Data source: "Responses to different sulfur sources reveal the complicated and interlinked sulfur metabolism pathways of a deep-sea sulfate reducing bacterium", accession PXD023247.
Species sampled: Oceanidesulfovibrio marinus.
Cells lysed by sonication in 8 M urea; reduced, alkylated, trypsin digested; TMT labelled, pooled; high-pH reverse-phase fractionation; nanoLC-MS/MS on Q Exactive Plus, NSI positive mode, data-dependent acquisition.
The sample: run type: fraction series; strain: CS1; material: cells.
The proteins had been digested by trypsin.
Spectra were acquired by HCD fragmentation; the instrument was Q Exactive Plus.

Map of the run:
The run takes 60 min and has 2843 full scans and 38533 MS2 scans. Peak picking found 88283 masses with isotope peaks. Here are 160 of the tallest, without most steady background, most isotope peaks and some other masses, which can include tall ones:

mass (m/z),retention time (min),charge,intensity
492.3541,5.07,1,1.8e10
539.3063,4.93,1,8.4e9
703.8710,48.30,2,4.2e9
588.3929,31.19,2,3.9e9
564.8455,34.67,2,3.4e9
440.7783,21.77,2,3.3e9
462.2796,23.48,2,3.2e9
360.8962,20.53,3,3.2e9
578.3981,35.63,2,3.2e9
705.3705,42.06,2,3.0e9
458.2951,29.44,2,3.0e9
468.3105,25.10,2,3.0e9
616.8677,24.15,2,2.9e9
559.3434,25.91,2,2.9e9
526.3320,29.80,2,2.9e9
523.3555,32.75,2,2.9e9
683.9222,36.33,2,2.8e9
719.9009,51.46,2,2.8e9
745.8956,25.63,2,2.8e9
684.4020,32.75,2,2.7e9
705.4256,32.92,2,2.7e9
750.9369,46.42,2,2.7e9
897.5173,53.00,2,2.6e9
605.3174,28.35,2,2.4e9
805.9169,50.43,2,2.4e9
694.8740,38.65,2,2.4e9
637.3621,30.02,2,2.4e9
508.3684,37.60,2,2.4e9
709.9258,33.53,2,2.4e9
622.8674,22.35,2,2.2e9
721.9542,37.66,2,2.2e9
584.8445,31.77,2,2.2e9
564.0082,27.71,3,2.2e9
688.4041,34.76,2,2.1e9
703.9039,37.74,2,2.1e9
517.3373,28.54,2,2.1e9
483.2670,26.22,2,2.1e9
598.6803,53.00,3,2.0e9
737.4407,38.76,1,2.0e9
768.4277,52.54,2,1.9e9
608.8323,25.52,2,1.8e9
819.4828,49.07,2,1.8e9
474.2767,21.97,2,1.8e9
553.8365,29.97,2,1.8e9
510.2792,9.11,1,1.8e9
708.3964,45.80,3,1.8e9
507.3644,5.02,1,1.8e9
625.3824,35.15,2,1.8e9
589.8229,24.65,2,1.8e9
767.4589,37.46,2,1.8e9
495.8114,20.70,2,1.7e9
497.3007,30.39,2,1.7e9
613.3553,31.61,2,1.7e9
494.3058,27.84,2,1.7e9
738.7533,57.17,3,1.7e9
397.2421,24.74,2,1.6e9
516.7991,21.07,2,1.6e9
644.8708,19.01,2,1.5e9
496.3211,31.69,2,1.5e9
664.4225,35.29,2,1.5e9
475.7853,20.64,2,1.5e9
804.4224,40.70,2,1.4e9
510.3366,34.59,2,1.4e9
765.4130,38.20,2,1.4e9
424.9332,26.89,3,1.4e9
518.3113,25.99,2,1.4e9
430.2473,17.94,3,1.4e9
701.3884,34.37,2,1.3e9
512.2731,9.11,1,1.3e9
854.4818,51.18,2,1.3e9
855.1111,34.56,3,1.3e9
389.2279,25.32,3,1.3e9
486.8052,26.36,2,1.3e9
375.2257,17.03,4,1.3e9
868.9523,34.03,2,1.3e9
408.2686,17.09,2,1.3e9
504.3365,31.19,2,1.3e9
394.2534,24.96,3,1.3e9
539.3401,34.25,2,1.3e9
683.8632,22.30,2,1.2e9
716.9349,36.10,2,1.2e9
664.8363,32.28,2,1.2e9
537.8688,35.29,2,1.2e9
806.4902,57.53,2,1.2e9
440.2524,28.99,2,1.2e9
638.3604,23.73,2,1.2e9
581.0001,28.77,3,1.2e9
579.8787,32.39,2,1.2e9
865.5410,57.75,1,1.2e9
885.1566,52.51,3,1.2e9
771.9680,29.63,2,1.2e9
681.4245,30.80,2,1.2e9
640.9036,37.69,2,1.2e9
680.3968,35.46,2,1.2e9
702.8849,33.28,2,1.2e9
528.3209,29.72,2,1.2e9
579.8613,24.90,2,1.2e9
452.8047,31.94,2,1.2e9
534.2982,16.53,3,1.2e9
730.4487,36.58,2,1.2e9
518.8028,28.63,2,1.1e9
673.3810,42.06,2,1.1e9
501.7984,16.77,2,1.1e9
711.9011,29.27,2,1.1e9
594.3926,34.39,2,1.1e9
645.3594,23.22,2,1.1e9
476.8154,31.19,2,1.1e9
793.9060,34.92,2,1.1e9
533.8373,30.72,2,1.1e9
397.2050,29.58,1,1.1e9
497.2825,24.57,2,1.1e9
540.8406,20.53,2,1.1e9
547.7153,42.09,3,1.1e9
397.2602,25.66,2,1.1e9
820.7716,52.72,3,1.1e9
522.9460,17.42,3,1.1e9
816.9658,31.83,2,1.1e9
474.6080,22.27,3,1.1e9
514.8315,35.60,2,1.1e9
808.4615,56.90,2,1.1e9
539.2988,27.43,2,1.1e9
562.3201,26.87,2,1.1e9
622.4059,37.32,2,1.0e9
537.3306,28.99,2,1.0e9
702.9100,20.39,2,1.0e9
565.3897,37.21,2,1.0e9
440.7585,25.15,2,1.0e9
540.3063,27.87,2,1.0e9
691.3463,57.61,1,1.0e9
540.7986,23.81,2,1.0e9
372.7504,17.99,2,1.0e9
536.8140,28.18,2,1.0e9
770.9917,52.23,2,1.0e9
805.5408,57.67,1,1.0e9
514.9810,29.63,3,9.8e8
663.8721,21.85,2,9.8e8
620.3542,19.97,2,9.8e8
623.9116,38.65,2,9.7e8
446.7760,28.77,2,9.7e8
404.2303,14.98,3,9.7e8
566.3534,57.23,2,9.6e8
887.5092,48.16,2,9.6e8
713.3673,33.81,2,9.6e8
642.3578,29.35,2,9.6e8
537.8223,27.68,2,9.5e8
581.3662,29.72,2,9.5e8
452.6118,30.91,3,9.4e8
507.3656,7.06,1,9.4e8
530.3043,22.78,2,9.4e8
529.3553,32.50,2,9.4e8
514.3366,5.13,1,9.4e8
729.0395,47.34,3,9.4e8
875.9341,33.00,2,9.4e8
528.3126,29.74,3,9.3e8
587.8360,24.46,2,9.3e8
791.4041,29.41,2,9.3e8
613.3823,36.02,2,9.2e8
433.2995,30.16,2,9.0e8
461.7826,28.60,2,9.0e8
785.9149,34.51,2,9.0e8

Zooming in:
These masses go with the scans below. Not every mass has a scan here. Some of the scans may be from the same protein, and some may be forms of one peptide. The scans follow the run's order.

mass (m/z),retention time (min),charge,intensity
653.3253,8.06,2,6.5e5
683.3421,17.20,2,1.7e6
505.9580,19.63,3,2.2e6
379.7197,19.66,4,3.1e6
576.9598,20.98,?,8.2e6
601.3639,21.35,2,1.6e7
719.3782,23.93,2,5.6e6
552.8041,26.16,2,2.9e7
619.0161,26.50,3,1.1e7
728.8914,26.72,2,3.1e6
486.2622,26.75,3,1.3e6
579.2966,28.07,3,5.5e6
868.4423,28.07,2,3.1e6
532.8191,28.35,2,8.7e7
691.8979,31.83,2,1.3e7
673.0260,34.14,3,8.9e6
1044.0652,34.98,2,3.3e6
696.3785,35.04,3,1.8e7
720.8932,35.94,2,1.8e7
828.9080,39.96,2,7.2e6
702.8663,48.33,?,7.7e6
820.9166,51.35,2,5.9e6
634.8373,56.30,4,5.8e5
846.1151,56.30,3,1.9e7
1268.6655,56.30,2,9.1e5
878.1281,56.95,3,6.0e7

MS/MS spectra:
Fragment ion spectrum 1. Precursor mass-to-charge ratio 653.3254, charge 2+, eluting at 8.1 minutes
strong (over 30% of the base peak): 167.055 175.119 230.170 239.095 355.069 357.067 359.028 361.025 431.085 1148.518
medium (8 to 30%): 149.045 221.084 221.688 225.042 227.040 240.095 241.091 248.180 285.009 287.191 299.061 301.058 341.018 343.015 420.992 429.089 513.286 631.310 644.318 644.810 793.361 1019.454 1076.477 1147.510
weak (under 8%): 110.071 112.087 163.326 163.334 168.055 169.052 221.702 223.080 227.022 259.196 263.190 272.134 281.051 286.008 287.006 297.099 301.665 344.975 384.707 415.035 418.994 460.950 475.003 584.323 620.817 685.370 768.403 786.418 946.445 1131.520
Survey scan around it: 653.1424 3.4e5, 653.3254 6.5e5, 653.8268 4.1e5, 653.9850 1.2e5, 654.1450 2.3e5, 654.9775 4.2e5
Call: (+229.16)-GPEATTC(+57.02)ANR, firm, 99%
Assignments: y1 +R at 175.119 | y7 at 793.361 | y9 +PE at 1019.454 | b1 +(+229.16)-G at 287.191 | b3 +PE at 513.286 | b4 +A at 584.323 | b5 +T at 685.370 | b6 +T at 786.418 | b7 +C(+57.02) at 946.445 | b9 +AN at 1131.520 | y2-NH3 at 272.134 | b6-H2O at 768.403 | a1 at 259.196 | prec-H2O 2+ at 644.318 | prec-NH3 2+ at 644.810 | Imm-R-NH3 at 112.087 | tag ion at 230.170

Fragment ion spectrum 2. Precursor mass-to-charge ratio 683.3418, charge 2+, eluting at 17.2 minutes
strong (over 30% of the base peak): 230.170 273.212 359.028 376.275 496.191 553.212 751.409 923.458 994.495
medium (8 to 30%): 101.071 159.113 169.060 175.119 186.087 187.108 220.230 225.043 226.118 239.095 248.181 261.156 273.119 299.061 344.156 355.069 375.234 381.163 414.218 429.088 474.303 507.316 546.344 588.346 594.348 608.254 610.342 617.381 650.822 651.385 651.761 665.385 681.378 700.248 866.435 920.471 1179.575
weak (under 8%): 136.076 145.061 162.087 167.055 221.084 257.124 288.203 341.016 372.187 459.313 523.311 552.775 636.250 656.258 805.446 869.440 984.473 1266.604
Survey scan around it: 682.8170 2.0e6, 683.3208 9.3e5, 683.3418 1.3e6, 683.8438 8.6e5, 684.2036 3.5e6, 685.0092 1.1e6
Call: VSGQAGDYNVSIR, firm, 99%
Assignments: y1 +R at 175.119 | y2 +I at 288.203 | y3 +S at 375.234 | y4 +V at 474.303 | y5 +N at 588.346 | y6 +Y at 751.409 | y7 +D at 866.435 | y8 +G at 923.458 | y9 +A at 994.495 | y11 +GQ at 1179.575 | y12 +S at 1266.604 | b2 +VS at 187.108 | b4 +GQ at 372.187 | y10-H2O 2+ at 552.775 | b3-H2O at 226.118 | a2 at 159.113 | internal GQA at 257.124 | internal SGQ at 273.119 | internal SGQA at 344.156 | Imm-Q at 101.071 | Imm-Y at 136.076

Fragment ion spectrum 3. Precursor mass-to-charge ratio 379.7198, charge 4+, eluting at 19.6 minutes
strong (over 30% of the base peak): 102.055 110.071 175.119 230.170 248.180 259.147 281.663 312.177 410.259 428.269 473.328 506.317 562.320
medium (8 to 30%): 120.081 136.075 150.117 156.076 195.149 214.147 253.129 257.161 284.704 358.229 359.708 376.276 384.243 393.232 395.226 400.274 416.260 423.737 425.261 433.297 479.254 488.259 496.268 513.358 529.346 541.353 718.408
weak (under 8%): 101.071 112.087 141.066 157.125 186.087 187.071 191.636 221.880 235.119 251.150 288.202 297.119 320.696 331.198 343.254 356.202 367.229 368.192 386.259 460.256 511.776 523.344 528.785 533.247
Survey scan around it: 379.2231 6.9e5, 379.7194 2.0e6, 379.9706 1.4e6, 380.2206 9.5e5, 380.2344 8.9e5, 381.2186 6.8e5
Call: (+229.16)-PTIEGAGVHLHR, firm, 99%
Assignments: y1 +R at 175.119 | y2 +H at 312.177 | y3 +L at 425.261 | y4 +H at 562.320 | y4 2+ at 281.663 | y5 2+ +V at 331.198 | y6 +G at 718.408 | y6 2+ at 359.708 | y7 2+ +A at 395.226 | y8 2+ +G at 423.737 | y9 2+ +E at 488.259 | b2 +(+229.16)-PT at 428.269 | b3 +I at 541.353 | y9-H2O 2+ at 479.254 | b2-H2O at 410.259 | b3-H2O at 523.344 | a2 at 400.274 | a3 at 513.358 | internal GAG at 186.087 | internal EG at 187.071 | internal HL at 251.150 | Imm-E at 102.055 | Imm-H at 110.071 | Imm-R-NH3 at 112.087 | tag ion at 230.170

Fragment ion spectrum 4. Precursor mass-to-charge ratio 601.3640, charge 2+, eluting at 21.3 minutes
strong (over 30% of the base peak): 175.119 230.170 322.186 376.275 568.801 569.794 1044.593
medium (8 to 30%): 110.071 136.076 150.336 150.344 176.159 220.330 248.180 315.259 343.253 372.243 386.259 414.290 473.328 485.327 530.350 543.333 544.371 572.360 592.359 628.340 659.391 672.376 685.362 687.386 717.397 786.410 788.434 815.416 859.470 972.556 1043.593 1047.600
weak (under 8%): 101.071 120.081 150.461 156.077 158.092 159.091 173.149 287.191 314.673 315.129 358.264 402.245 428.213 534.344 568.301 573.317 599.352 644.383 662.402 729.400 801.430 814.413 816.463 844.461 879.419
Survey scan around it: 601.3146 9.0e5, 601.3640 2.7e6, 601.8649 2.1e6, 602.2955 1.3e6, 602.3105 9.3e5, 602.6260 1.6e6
Call: (+229.16)-LAEEGPK(+229.16), firm, 99%
Assignments: y1 +K(+229.16) at 376.275 | y2 +P at 473.328 | y3 +G at 530.350 | y4 +E at 659.391 | y5 +E at 788.434 | y6 +A at 859.470 | b1 +(+229.16)-L at 343.253 | b2 +A at 414.290 | b3 +E at 543.333 | b4 +E at 672.376 | b5 +G at 729.400 | y1-H2O at 358.264 | a1 at 315.259 | a4 at 644.383 | prec-H2O 2+ at 592.359 | tag ion at 230.170

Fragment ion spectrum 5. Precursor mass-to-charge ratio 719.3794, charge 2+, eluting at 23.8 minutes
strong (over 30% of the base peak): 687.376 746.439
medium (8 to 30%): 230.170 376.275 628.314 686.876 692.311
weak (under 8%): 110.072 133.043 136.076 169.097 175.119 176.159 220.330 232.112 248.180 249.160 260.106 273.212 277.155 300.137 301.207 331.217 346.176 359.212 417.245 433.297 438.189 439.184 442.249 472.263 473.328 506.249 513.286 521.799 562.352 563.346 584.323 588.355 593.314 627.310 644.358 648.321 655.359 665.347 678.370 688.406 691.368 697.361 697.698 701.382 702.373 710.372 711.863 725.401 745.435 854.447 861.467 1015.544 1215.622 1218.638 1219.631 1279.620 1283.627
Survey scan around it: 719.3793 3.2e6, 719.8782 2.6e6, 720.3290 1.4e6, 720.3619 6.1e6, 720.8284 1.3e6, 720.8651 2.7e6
Call: (+229.16)-EM(+15.99)ADPSWK(+229.16), firm, 99%
Assignments: y1 +K(+229.16) at 376.275 | y2 +W at 562.352 | y4 +PS at 746.439 | y5 +D at 861.467 | b1 +(+229.16)-E at 359.212 | b2 +M(+15.99) at 506.249 | b4 +AD at 692.311 | y7-CH4SO at 1015.544 | b2-CH4SO at 442.249 | b3-CH4SO at 513.286 | b4-CH4SO at 628.314 | a1 at 331.217 | prec-CH4SO 2+ at 687.376 | prec-H2O 2+ at 710.372 | tag ion at 230.170

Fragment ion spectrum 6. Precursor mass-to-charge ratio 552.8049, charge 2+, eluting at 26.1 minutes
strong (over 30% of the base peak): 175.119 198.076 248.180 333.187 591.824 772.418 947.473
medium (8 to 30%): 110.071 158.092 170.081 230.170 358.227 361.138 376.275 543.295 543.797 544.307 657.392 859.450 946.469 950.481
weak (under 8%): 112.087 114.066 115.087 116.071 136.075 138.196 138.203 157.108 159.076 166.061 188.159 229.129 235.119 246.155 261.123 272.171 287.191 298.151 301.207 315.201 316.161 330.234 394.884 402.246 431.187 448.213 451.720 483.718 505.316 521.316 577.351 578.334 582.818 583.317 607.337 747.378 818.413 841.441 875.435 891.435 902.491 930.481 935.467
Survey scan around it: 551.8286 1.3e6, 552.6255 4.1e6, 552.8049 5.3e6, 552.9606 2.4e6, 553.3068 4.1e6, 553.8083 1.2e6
Call: (+229.16)-GAWLDSAR, firm, 99%
Assignments: y1 +R at 175.119 | y2 +A at 246.155 | y3 +S at 333.187 | y4 +D at 448.213 | y6 +WL at 747.378 | y7 +A at 818.413 | b1 +(+229.16)-G at 287.191 | b2 +A at 358.227 | b3 +W at 544.307 | b4 +L at 657.392 | b5 +D at 772.418 | b6 +S at 859.450 | b7 +A at 930.481 | y1-H2O at 157.108 | y1-NH3 at 158.092 | y2-NH3 at 229.129 | y3-NH3 at 316.161 | y4-NH3 at 431.187 | b6-H2O at 841.441 | a2 at 330.234 | a7 at 902.491 | prec-H2O 2+ at 543.797 | internal SA at 159.076 | Imm-R-NH3 at 112.087 | tag ion at 230.170

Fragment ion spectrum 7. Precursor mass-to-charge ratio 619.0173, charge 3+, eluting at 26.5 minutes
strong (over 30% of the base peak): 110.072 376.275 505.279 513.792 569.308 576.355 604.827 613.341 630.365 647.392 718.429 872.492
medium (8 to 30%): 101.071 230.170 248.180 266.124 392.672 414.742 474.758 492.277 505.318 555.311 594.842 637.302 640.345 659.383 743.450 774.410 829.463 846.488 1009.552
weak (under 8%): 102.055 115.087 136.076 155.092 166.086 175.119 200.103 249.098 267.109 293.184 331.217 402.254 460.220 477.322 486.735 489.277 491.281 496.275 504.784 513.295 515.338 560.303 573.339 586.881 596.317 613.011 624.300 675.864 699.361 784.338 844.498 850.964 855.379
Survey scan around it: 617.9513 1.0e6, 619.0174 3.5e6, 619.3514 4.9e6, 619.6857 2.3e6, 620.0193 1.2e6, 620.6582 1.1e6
Call: (+229.16)-TAIDLEHQAAAEK(+229.16), firm, 99%
Assignments: y1 +K(+229.16) at 376.275 | y2 +E at 505.318 | y3 +A at 576.355 | y4 +A at 647.392 | y5 +A at 718.429 | y6 +Q at 846.488 | y7 2+ +H at 492.277 | y9 2+ +LE at 613.341 | b1 +(+229.16)-T at 331.217 | b2 +A at 402.254 | b3 +I at 515.338 | b4 +D at 630.365 | b5 +L at 743.450 | b6 +E at 872.492 | b7 +H at 1009.552 | b7 2+ at 505.279 | b8 2+ +Q at 569.308 | b9 2+ +A at 604.827 | b10 2+ +A at 640.345 | b11 2+ +A at 675.864 | y6-NH3 at 829.463 | y6-H2O 2+ at 414.742 | b7-H2O 2+ at 496.275 | b8-H2O 2+ at 560.303 | b9-NH3 2+ at 596.317 | a6 at 844.498 | prec-H2O 3+ at 613.011 | internal QA at 200.103 | internal EH-H2O at 249.098 | internal HQ at 266.124 | internal EH at 267.109 | Imm-Q at 101.071 | Imm-E at 102.055 | Imm-H at 110.072 | tag ion at 230.170

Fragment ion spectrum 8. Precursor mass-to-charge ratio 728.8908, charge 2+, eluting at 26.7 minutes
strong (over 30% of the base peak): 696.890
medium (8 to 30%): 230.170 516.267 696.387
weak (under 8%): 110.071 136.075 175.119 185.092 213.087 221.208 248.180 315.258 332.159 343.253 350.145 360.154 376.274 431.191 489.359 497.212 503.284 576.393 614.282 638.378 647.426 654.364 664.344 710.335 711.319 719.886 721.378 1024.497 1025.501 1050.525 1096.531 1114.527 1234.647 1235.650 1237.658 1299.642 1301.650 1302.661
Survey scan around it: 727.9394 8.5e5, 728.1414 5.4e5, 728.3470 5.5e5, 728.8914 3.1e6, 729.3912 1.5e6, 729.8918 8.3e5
Call: (+229.16)-IC(+57.02)C(+57.02)M(+15.99)ASLK(+229.16), good, 90%
Assignments: y1 +K(+229.16) at 376.274 | y2 +L at 489.359 | y3 +S at 576.393 | y4 +A at 647.426 | y7 +C(+57.02)C(+57.02)M(+15.99) at 1114.527 | b1 +(+229.16)-I at 343.253 | b2 +C(+57.02) at 503.284 | y7-CH4SO at 1050.525 | a1 at 315.258 | prec-CH4SO 2+ at 696.890 | prec-H2O 2+ at 719.886 | tag ion at 230.170

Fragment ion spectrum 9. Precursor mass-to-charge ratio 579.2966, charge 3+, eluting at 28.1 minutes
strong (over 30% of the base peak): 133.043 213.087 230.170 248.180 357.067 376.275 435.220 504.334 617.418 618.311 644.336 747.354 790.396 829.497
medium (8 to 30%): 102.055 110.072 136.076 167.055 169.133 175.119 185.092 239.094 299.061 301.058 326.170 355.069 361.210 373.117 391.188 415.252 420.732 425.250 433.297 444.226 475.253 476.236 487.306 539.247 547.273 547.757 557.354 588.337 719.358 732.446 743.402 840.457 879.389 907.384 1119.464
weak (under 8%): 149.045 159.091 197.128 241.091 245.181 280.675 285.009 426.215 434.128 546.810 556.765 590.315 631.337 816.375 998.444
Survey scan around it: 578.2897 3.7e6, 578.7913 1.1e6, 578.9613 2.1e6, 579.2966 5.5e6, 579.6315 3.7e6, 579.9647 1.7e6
Call: (+229.16)-MDAAEC(+57.02)PDLQK(+229.16), firm, 99%
Assignments: y1 +K(+229.16) at 376.275 | y2 +Q at 504.334 | y3 +L at 617.418 | y4 +D at 732.446 | y5 +P at 829.497 | y5 2+ at 415.252 | b1 +(+229.16)-M at 361.210 | b2 +D at 476.236 | b3 +A at 547.273 | b4 +A at 618.311 | b5 +E at 747.354 | b6 +C(+57.02) at 907.384 | b8 +PD at 1119.464 | y2-NH3 at 487.306 | a4 at 590.315 | a5 at 719.358 | a6 at 879.389 | internal PDL at 326.170 | internal C(+57.02)PD at 373.117 | Imm-E at 102.055 | Imm-C(cam) at 133.043 | tag ion at 230.170

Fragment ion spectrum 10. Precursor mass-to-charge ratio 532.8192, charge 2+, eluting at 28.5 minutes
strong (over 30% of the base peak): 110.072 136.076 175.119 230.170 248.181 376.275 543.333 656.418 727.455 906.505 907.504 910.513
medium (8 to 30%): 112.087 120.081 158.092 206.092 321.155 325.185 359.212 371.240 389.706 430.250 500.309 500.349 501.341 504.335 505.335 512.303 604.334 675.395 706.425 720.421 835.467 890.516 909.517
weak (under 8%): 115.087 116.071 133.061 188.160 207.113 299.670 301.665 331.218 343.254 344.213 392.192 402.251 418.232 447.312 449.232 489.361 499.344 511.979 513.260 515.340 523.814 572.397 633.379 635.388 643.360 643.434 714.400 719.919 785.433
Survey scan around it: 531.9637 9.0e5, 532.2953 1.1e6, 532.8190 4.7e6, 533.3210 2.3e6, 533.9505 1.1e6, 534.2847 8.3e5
Call: (+229.16)-EAILAYR, firm, 98%
Assignments: y1 +R at 175.119 | y5 at 635.388 | y6 +A at 706.425 | b1 +(+229.16)-E at 359.212 | b2 +A at 430.250 | b3 +I at 543.333 | b4 +L at 656.418 | b5 +A at 727.455 | b6 +Y at 890.516 | y1-NH3 at 158.092 | y2-NH3 at 321.155 | y3-NH3 at 392.192 | a1 at 331.218 | a2 at 402.251 | a3 at 515.340 | prec-H2O 2+ at 523.814 | Imm-R-NH3 at 112.087 | Imm-Y at 136.076 | tag ion at 230.170

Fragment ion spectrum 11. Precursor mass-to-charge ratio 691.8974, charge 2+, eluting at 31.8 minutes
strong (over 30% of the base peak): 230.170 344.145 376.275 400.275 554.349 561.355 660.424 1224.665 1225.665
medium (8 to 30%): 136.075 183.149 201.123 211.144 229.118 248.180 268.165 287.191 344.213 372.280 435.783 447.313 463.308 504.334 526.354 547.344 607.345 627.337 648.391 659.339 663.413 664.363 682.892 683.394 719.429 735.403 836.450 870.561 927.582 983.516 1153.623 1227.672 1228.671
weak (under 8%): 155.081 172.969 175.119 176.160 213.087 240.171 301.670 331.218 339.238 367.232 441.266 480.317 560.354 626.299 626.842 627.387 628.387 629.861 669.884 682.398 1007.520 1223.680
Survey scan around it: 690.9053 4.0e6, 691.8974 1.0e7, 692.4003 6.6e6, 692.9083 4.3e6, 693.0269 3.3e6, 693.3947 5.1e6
Call: (+229.16)-GIFTAGC(+57.02)AK(+229.16), firm, 99%
Assignments: y1 +K(+229.16) at 376.275 | y2 +A at 447.313 | y3 +C(+57.02) at 607.345 | y4 +G at 664.363 | y5 +A at 735.403 | y6 +T at 836.450 | y7 +F at 983.516 | b1 +(+229.16)-G at 287.191 | b2 +I at 400.275 | b3 +F at 547.344 | b4 +T at 648.391 | b5 +A at 719.429 | b8 +GC(+57.02)A at 1007.520 | a2 at 372.280 | prec-H2O 2+ at 682.892 | tag ion at 230.170 | prec-H2O 2+ M+1 at 683.394

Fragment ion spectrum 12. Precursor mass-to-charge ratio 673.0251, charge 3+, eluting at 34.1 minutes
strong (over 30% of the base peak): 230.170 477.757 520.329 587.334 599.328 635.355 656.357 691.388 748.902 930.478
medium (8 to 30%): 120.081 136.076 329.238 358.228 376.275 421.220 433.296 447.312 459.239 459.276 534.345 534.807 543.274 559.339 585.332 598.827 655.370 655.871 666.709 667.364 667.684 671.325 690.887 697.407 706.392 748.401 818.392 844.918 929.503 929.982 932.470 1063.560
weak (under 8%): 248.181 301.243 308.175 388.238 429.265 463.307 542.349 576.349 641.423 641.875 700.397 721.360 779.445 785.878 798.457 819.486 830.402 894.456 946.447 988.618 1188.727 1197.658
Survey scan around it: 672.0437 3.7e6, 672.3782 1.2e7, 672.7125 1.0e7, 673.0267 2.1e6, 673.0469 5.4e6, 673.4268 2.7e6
Call: (+229.16)-VAASQYVDLNEEAK(+229.16) plus a sodium ion in place of a proton (+21.982 Da), site not determined, speculative, 30%
Assignments: y1 +K(+229.16) at 376.275 | y2 +A at 447.312 | y3 +E at 576.349 | y6 2+ +LNE(+21.98) at 477.757 | y13 2+ at 844.918 | b1 +(+229.16)-V at 329.238 | b8 at 1063.560 | y10-H2O 2+ at 721.360 | a1 at 301.243 | Imm-Y at 136.076 | tag ion at 230.170

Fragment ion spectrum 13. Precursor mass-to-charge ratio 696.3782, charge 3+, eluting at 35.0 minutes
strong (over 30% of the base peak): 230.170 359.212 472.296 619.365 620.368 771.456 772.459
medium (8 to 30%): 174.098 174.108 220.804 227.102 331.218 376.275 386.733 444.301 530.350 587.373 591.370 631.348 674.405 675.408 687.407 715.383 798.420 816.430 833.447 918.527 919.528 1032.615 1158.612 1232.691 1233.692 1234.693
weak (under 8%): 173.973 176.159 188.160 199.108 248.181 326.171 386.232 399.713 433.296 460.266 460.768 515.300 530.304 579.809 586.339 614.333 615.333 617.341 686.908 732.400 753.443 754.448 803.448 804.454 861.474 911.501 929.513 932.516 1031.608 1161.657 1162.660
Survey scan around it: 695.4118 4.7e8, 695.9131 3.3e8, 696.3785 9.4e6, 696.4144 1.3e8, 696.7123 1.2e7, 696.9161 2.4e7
Call: (+229.16)-DVAAETIPEVTTTGGAVAR, good, 90%
Assignments: y6 at 530.304 | y7 +T at 631.348 | y8 +T at 732.400 | y9 +T at 833.447 | y10 +V at 932.516 | y12 +PE at 1158.612 | y12 2+ at 579.809 | b3 +(+229.16)-DVA at 515.300 | b4 +A at 586.339 | b5 +E at 715.383 | b6 +T at 816.430 | b7 +I at 929.513 | b6-H2O at 798.420 | b7-H2O at 911.501 | tag ion at 230.170

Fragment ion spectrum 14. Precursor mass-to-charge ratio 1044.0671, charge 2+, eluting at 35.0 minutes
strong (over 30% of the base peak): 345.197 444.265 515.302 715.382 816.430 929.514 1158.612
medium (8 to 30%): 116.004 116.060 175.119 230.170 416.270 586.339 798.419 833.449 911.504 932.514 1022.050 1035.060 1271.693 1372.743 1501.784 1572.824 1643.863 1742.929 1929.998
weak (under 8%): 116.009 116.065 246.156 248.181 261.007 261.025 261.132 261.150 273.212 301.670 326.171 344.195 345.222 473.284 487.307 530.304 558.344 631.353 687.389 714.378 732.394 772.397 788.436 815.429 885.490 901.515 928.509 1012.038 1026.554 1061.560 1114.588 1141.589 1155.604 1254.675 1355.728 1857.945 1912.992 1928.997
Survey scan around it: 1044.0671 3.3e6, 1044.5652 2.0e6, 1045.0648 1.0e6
The same neutral mass as scan 13, at another charge and at about the same time. Shared peaks include scan 13's b6, b7, y6, y7, y8, y9, y10 and y12.
Call: (+229.16)-DVAAETIPEVTTTGGAVAR, firm, 99%
Assignments: y1 +R at 175.119 | y2 +A at 246.156 | y3 +V at 345.222 | y5 +GA at 473.284 | y6 +G at 530.304 | y7 +T at 631.353 | y8 +T at 732.394 | y9 +T at 833.449 | y10 +V at 932.514 | y11 +E at 1061.560 | y12 +P at 1158.612 | y13 +I at 1271.693 | y14 +T at 1372.743 | y15 +E at 1501.784 | y16 +A at 1572.824 | y17 +A at 1643.863 | b1 +(+229.16)-D at 345.197 | b2 +V at 444.265 | b3 +A at 515.302 | b4 +A at 586.339 | b5 +E at 715.382 | b6 +T at 816.430 | b7 +I at 929.514 | b9 +PE at 1155.604 | b10 +V at 1254.675 | b11 +T at 1355.728 | b18 at 1912.992 | y9-H2O at 815.429 | y12-NH3 at 1141.589 | b6-H2O at 798.419 | b7-H2O at 911.504 | a2 at 416.270 | a3 at 487.307 | a4 at 558.344 | a5 at 687.389 | a6 at 788.436 | a7 at 901.515 | prec-H2O 2+ at 1035.060 | internal PEV at 326.171 | tag ion at 230.170

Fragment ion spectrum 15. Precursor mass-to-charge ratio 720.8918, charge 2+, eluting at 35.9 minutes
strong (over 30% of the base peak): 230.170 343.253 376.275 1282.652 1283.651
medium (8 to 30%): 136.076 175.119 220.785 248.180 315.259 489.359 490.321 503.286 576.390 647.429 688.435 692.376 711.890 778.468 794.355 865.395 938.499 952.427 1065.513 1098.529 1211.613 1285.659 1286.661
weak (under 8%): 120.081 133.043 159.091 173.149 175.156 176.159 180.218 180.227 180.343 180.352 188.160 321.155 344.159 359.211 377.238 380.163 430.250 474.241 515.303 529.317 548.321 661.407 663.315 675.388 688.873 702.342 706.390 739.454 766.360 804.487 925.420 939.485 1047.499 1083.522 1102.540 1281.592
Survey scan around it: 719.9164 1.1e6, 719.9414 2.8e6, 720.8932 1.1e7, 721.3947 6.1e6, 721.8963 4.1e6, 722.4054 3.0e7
Relative to scan 8, the neutral mass is about 16.00 Da lighter. The peaks in common include scan 8's b1, b2, y1, y2, y3 and y4. Moved by the same mass: that scan's y7 to 1098.529.
Call: (+229.16)-IC(+57.02)C(+57.02)MASLK(+229.16), firm, 99%
Assignments: y1 +K(+229.16) at 376.275 | y2 +L at 489.359 | y3 +S at 576.390 | y4 +A at 647.429 | y5 +M at 778.468 | y6 +C(+57.02) at 938.499 | y7 +C(+57.02) at 1098.529 | b1 +(+229.16)-I at 343.253 | b2 +C(+57.02) at 503.286 | b3 +C(+57.02) at 663.315 | b4 +M at 794.355 | b5 +A at 865.395 | b6 +S at 952.427 | b7 +L at 1065.513 | b7-H2O at 1047.499 | a1 at 315.259 | a4 at 766.360 | prec-H2O 2+ at 711.890 | Imm-C(cam) at 133.043 | tag ion at 230.170

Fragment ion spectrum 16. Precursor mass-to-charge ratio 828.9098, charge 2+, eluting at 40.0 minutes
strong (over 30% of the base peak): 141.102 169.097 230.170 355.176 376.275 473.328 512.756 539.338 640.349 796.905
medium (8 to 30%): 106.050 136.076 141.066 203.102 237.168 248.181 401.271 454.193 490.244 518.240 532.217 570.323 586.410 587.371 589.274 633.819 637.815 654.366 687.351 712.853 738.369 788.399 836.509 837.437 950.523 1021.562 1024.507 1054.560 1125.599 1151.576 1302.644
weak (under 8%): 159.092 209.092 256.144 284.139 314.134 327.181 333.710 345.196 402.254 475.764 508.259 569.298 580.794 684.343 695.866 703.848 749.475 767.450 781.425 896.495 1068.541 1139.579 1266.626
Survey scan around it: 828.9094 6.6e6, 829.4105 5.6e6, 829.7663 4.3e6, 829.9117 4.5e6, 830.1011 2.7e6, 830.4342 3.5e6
Call: (+229.16)-YDMVVLATGM(+15.99)QPS, fair, 70%
Assignments: y1 +S at 106.050 | y2 +P at 203.102 | b2 +(+229.16)-YD at 508.259 | b4 +MV at 738.369 | b5 +V at 837.437 | b6 +L at 950.523 | b7 +A at 1021.562 | y3-NH3 at 314.134 | b2-H2O at 490.244 | Imm-Y at 136.076 | tag ion at 230.170

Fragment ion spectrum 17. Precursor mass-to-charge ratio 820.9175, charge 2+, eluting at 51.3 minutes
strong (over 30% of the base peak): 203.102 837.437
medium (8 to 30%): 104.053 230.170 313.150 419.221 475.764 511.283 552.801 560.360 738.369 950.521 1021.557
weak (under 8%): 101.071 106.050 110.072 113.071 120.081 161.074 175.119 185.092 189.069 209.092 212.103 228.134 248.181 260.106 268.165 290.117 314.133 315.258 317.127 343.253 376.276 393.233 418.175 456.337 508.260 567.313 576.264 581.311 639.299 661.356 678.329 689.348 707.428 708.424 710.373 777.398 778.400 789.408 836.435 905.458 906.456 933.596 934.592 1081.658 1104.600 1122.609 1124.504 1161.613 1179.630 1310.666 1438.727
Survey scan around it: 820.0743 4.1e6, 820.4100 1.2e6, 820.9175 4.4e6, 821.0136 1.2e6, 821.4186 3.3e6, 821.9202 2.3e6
Call: (+229.16)-YDMVVLATGMQPS, firm, 99%
Assignments: y1 +S at 106.050 | y2 +P at 203.102 | b1 +(+229.16)-Y at 393.233 | b2 +D at 508.260 | b3 +M at 639.299 | b4 +V at 738.369 | b5 +V at 837.437 | b6 +L at 950.521 | b7 +A at 1021.557 | b8 +T at 1122.609 | b9 +G at 1179.630 | b10 +M at 1310.666 | b11 +Q at 1438.727 | y2-H2O at 185.092 | y3-H2O at 313.150 | y3-NH3 at 314.133 | b8-H2O at 1104.600 | b9-H2O at 1161.613 | a4 at 710.373 | internal GM-CO at 161.074 | internal GM at 189.069 | internal MQ at 260.106 | internal TGM at 290.117 | internal GMQ at 317.127 | internal TGMQ at 418.175 | Imm-Q at 101.071 | Imm-M at 104.053 | tag ion at 230.170

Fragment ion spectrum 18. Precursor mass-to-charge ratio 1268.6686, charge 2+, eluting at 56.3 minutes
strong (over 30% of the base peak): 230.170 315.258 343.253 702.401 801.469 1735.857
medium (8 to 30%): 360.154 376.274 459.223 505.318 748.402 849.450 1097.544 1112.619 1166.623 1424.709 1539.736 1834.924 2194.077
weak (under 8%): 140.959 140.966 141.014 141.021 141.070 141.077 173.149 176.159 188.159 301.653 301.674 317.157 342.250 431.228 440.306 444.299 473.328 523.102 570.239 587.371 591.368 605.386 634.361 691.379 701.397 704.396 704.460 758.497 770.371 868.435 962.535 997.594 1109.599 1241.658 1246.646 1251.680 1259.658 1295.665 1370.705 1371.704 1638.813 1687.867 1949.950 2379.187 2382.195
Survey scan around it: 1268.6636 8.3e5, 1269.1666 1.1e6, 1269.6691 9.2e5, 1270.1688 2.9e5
Call: (+229.16)-LPFDVPVDEEGFITGGEEK(+229.16), firm, 99%
Assignments: y1 +K(+229.16) at 376.274 | y2 +E at 505.318 | y3 +E at 634.361 | y4 +G at 691.379 | y5 +G at 748.402 | y6 +T at 849.450 | y7 +I at 962.535 | y8 +F at 1109.599 | y9 +G at 1166.623 | y10 +E at 1295.665 | y11 +E at 1424.709 | y12 +D at 1539.736 | y12 2+ at 770.371 | y13 +V at 1638.813 | y14 +P at 1735.857 | y14 2+ at 868.435 | y15 +V at 1834.924 | y16 +D at 1949.950 | y18 +PF at 2194.077 | y18 2+ at 1097.544 | b1 +(+229.16)-L at 343.253 | b2 +P at 440.306 | b3 +F at 587.371 | b4 +D at 702.401 | b5 +V at 801.469 | b7 +PV at 997.594 | b8 +D at 1112.619 | b9 +E at 1241.658 | b10 +E at 1370.705 | b13 +GFI at 1687.867 | a1 at 315.258 | prec-H2O 2+ at 1259.658 | internal PFD at 360.154 | internal PFDV at 459.223 | internal PVDEE at 570.239 | tag ion at 230.170 | b10 M+1 at 1371.704

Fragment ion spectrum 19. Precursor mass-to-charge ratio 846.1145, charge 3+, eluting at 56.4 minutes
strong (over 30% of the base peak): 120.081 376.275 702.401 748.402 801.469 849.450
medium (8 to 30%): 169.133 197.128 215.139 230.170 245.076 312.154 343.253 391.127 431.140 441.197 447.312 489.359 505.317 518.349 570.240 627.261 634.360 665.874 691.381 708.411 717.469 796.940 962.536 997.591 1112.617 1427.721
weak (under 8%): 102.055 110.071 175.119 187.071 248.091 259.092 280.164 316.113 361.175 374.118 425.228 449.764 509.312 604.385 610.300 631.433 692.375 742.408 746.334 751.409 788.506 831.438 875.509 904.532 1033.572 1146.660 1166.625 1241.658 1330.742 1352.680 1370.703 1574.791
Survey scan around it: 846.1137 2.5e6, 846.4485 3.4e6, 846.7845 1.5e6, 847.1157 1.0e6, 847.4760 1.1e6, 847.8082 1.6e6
The same neutral mass as scan 18, at another charge and at about the same time. Shared peaks include that scan's y1, y2, y3, y4, y5, y6, y7 and y9.
Call: (+229.16)-LPFDVPVDEEGFITGGEEK(+229.16), firm, 99%
Assignments: y1 +K(+229.16) at 376.275 | y2 +E at 505.317 | y3 +E at 634.360 | y4 +G at 691.381 | y5 +G at 748.402 | y6 +T at 849.450 | y6 2+ at 425.228 | y7 +I at 962.536 | y9 +GF at 1166.625 | b1 +(+229.16)-L at 343.253 | b4 +PFD at 702.401 | b5 +V at 801.469 | b7 +PV at 997.591 | b8 +D at 1112.617 | b9 +E at 1241.658 | b10 +E at 1370.703 | b11 +G at 1427.721 | b12 +F at 1574.791 | y6-H2O at 831.438 | b10-H2O at 1352.680 | internal VP-CO at 169.133 | internal EG at 187.071 | internal VP at 197.128 | internal IT at 215.139 | internal DE at 245.076 | internal EE at 259.092 | internal DVP at 312.154 | internal EEG at 316.113 | internal DEE at 374.118 | internal DEEG at 431.140 | internal PVDE at 441.197 | internal PVDEE at 570.240 | internal PVDEEG at 627.261 | Imm-E at 102.055 | Imm-F at 120.081 | tag ion at 230.170

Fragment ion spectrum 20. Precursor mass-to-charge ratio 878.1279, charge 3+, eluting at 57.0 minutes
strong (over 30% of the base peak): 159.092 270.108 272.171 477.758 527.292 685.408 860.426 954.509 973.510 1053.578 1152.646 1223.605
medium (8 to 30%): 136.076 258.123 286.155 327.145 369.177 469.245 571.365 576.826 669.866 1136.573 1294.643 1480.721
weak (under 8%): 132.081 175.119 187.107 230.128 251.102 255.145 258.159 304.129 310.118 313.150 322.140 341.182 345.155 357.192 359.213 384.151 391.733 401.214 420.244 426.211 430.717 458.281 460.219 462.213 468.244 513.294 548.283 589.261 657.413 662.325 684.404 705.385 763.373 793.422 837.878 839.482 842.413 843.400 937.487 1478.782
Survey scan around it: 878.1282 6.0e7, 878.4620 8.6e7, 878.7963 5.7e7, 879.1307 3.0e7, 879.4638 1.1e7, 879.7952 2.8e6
Call: (+229.16)-EVLNPGDVVWASYLPTNFEPR, firm, 99%
Assignments: y1 +R at 175.119 | y2 +P at 272.171 | y3 +E at 401.214 | y4 +F at 548.283 | y5 +N at 662.325 | y6 +T at 763.373 | y7 +P at 860.426 | y7 2+ at 430.717 | y8 +L at 973.510 | y9 +Y at 1136.573 | y10 +S at 1223.605 | y11 +A at 1294.643 | y12 +W at 1480.721 | b1 +(+229.16)-E at 359.213 | b2 +V at 458.281 | b3 +L at 571.365 | b4 +N at 685.408 | b6 +PG at 839.482 | b7 +D at 954.509 | b8 +V at 1053.578 | b9 +V at 1152.646 | y2-NH3 at 255.145 | y7-H2O at 842.413 | y7-NH3 at 843.400 | b7-NH3 at 937.487 | b12-H2O at 1478.782 | a4 at 657.413 | internal WA-CO at 230.128 | internal SY at 251.102 | internal WA at 258.123 | internal VW-CO at 258.159 | internal PGD at 270.108 | internal VW at 286.155 | internal ASY-H2O at 304.129 | internal PTN at 313.150 | internal ASY at 322.140 | internal WAS-H2O at 327.145 | internal WAS at 345.155 | internal VWA at 357.192 | internal PGDV at 369.177 | internal NPGD at 384.151 | internal PTNF at 460.219 | internal PGDVV at 468.244 | internal PTNFE at 589.261 | Imm-Y at 136.076 | Imm-W at 159.092

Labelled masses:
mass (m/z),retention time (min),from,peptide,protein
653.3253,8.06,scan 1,(+229.16)-GPEATTC(+57.02)ANR,Pirin family protein (A0ABX6NBT6)
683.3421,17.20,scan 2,VSGQAGDYNVSIR,CoB--CoM heterodisulfide reductase iron-sulfur subunit A family protein (A0A6P1ZKR0)
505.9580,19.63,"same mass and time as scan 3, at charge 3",(+229.16)-PTIEGAGVHLHR,Pirin family protein (A0ABX6NBT6)
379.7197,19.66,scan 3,(+229.16)-PTIEGAGVHLHR,Pirin family protein (A0ABX6NBT6)
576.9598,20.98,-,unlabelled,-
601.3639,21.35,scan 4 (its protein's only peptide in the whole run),(+229.16)-LAEEGPK(+229.16),Organic solvent ABC transporter permease (A0A6P1ZLE5) (rests on one peptide)
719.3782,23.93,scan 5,(+229.16)-EM(+15.99)ADPSWK(+229.16),Penicillin-binding protein 1A (A0A6P1ZJ69)
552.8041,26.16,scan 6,(+229.16)-GAWLDSAR,ATP-binding protein (A0A6P1ZLJ9)
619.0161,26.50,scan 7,(+229.16)-TAIDLEHQAAAEK(+229.16),Penicillin-binding protein 1A (A0A6P1ZJ69)
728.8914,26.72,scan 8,(+229.16)-IC(+57.02)C(+57.02)M(+15.99)ASLK(+229.16),CoB--CoM heterodisulfide reductase iron-sulfur subunit A family protein (A0A6P1ZKR0)
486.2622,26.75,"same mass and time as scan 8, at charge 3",(+229.16)-IC(+57.02)C(+57.02)M(+15.99)ASLK(+229.16),CoB--CoM heterodisulfide reductase iron-sulfur subunit A family protein (A0A6P1ZKR0)
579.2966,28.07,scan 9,(+229.16)-MDAAEC(+57.02)PDLQK(+229.16),ATP-binding protein (A0A6P1ZLJ9)
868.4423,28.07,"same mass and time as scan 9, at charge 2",(+229.16)-MDAAEC(+57.02)PDLQK(+229.16),ATP-binding protein (A0A6P1ZLJ9)
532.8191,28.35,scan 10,(+229.16)-EAILAYR,Penicillin-binding protein 1A (A0A6P1ZJ69)
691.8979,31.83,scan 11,(+229.16)-GIFTAGC(+57.02)AK(+229.16),CoB--CoM heterodisulfide reductase iron-sulfur subunit A family protein (A0A6P1ZKR0)
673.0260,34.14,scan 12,"(+229.16)-VAASQYVDLNEEAK(+229.16), carrying a sodium ion in place of a proton (+21.982 Da) at an undetermined site (only a guess)","CoB--CoM heterodisulfide reductase iron-sulfur subunit A family protein (A0A6P1ZKR0), if the peptide is right"
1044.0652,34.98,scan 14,(+229.16)-DVAAETIPEVTTTGGAVAR,Pirin family protein (A0ABX6NBT6)
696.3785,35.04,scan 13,(+229.16)-DVAAETIPEVTTTGGAVAR,Pirin family protein (A0ABX6NBT6)
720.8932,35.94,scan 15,(+229.16)-IC(+57.02)C(+57.02)MASLK(+229.16),CoB--CoM heterodisulfide reductase iron-sulfur subunit A family protein (A0A6P1ZKR0)
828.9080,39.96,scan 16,(+229.16)-YDMVVLATGM(+15.99)QPS (uncertain),"CoB--CoM heterodisulfide reductase iron-sulfur subunit A family protein (A0A6P1ZKR0), if the peptide is right"
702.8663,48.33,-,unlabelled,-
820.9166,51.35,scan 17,(+229.16)-YDMVVLATGMQPS,CoB--CoM heterodisulfide reductase iron-sulfur subunit A family protein (A0A6P1ZKR0)
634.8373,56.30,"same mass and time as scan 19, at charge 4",(+229.16)-LPFDVPVDEEGFITGGEEK(+229.16),CoB--CoM heterodisulfide reductase iron-sulfur subunit A family protein (A0A6P1ZKR0)
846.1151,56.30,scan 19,(+229.16)-LPFDVPVDEEGFITGGEEK(+229.16),CoB--CoM heterodisulfide reductase iron-sulfur subunit A family protein (A0A6P1ZKR0)
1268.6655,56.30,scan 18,(+229.16)-LPFDVPVDEEGFITGGEEK(+229.16),CoB--CoM heterodisulfide reductase iron-sulfur subunit A family protein (A0A6P1ZKR0)
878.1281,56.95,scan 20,(+229.16)-EVLNPGDVVWASYLPTNFEPR,Penicillin-binding protein 1A (A0A6P1ZJ69)

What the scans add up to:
- Scans 1, 3, 13 and 14: 3 peptides of Pirin family protein (E8L03_03570, A0ABX6NBT6). These scans cover residues 17-28, 140-158 and 213-222 of its 291 residues.
- Scans 2, 8, 11, 15, 17, 18 and 19: 5 peptides of CoB--CoM heterodisulfide reductase iron-sulfur subunit A family protein (DQK91_00235, A0A6P1ZKR0). These scans cover residues 82-94, 258-265, 340-352 and 358-385 of its 411 residues. Scans 12 and 16 may belong here too.
- Scans 5, 7, 10 and 20: 4 peptides of Penicillin-binding protein 1A (DQK91_03505, A0A6P1ZJ69). These scans cover residues 152-158, 261-268, 314-326 and 427-447 of its 831 residues.
- Scans 6 and 9: 2 peptides of ATP-binding protein (DQK91_04910, A0A6P1ZLJ9). These scans cover residues 63-81 of its 173 residues.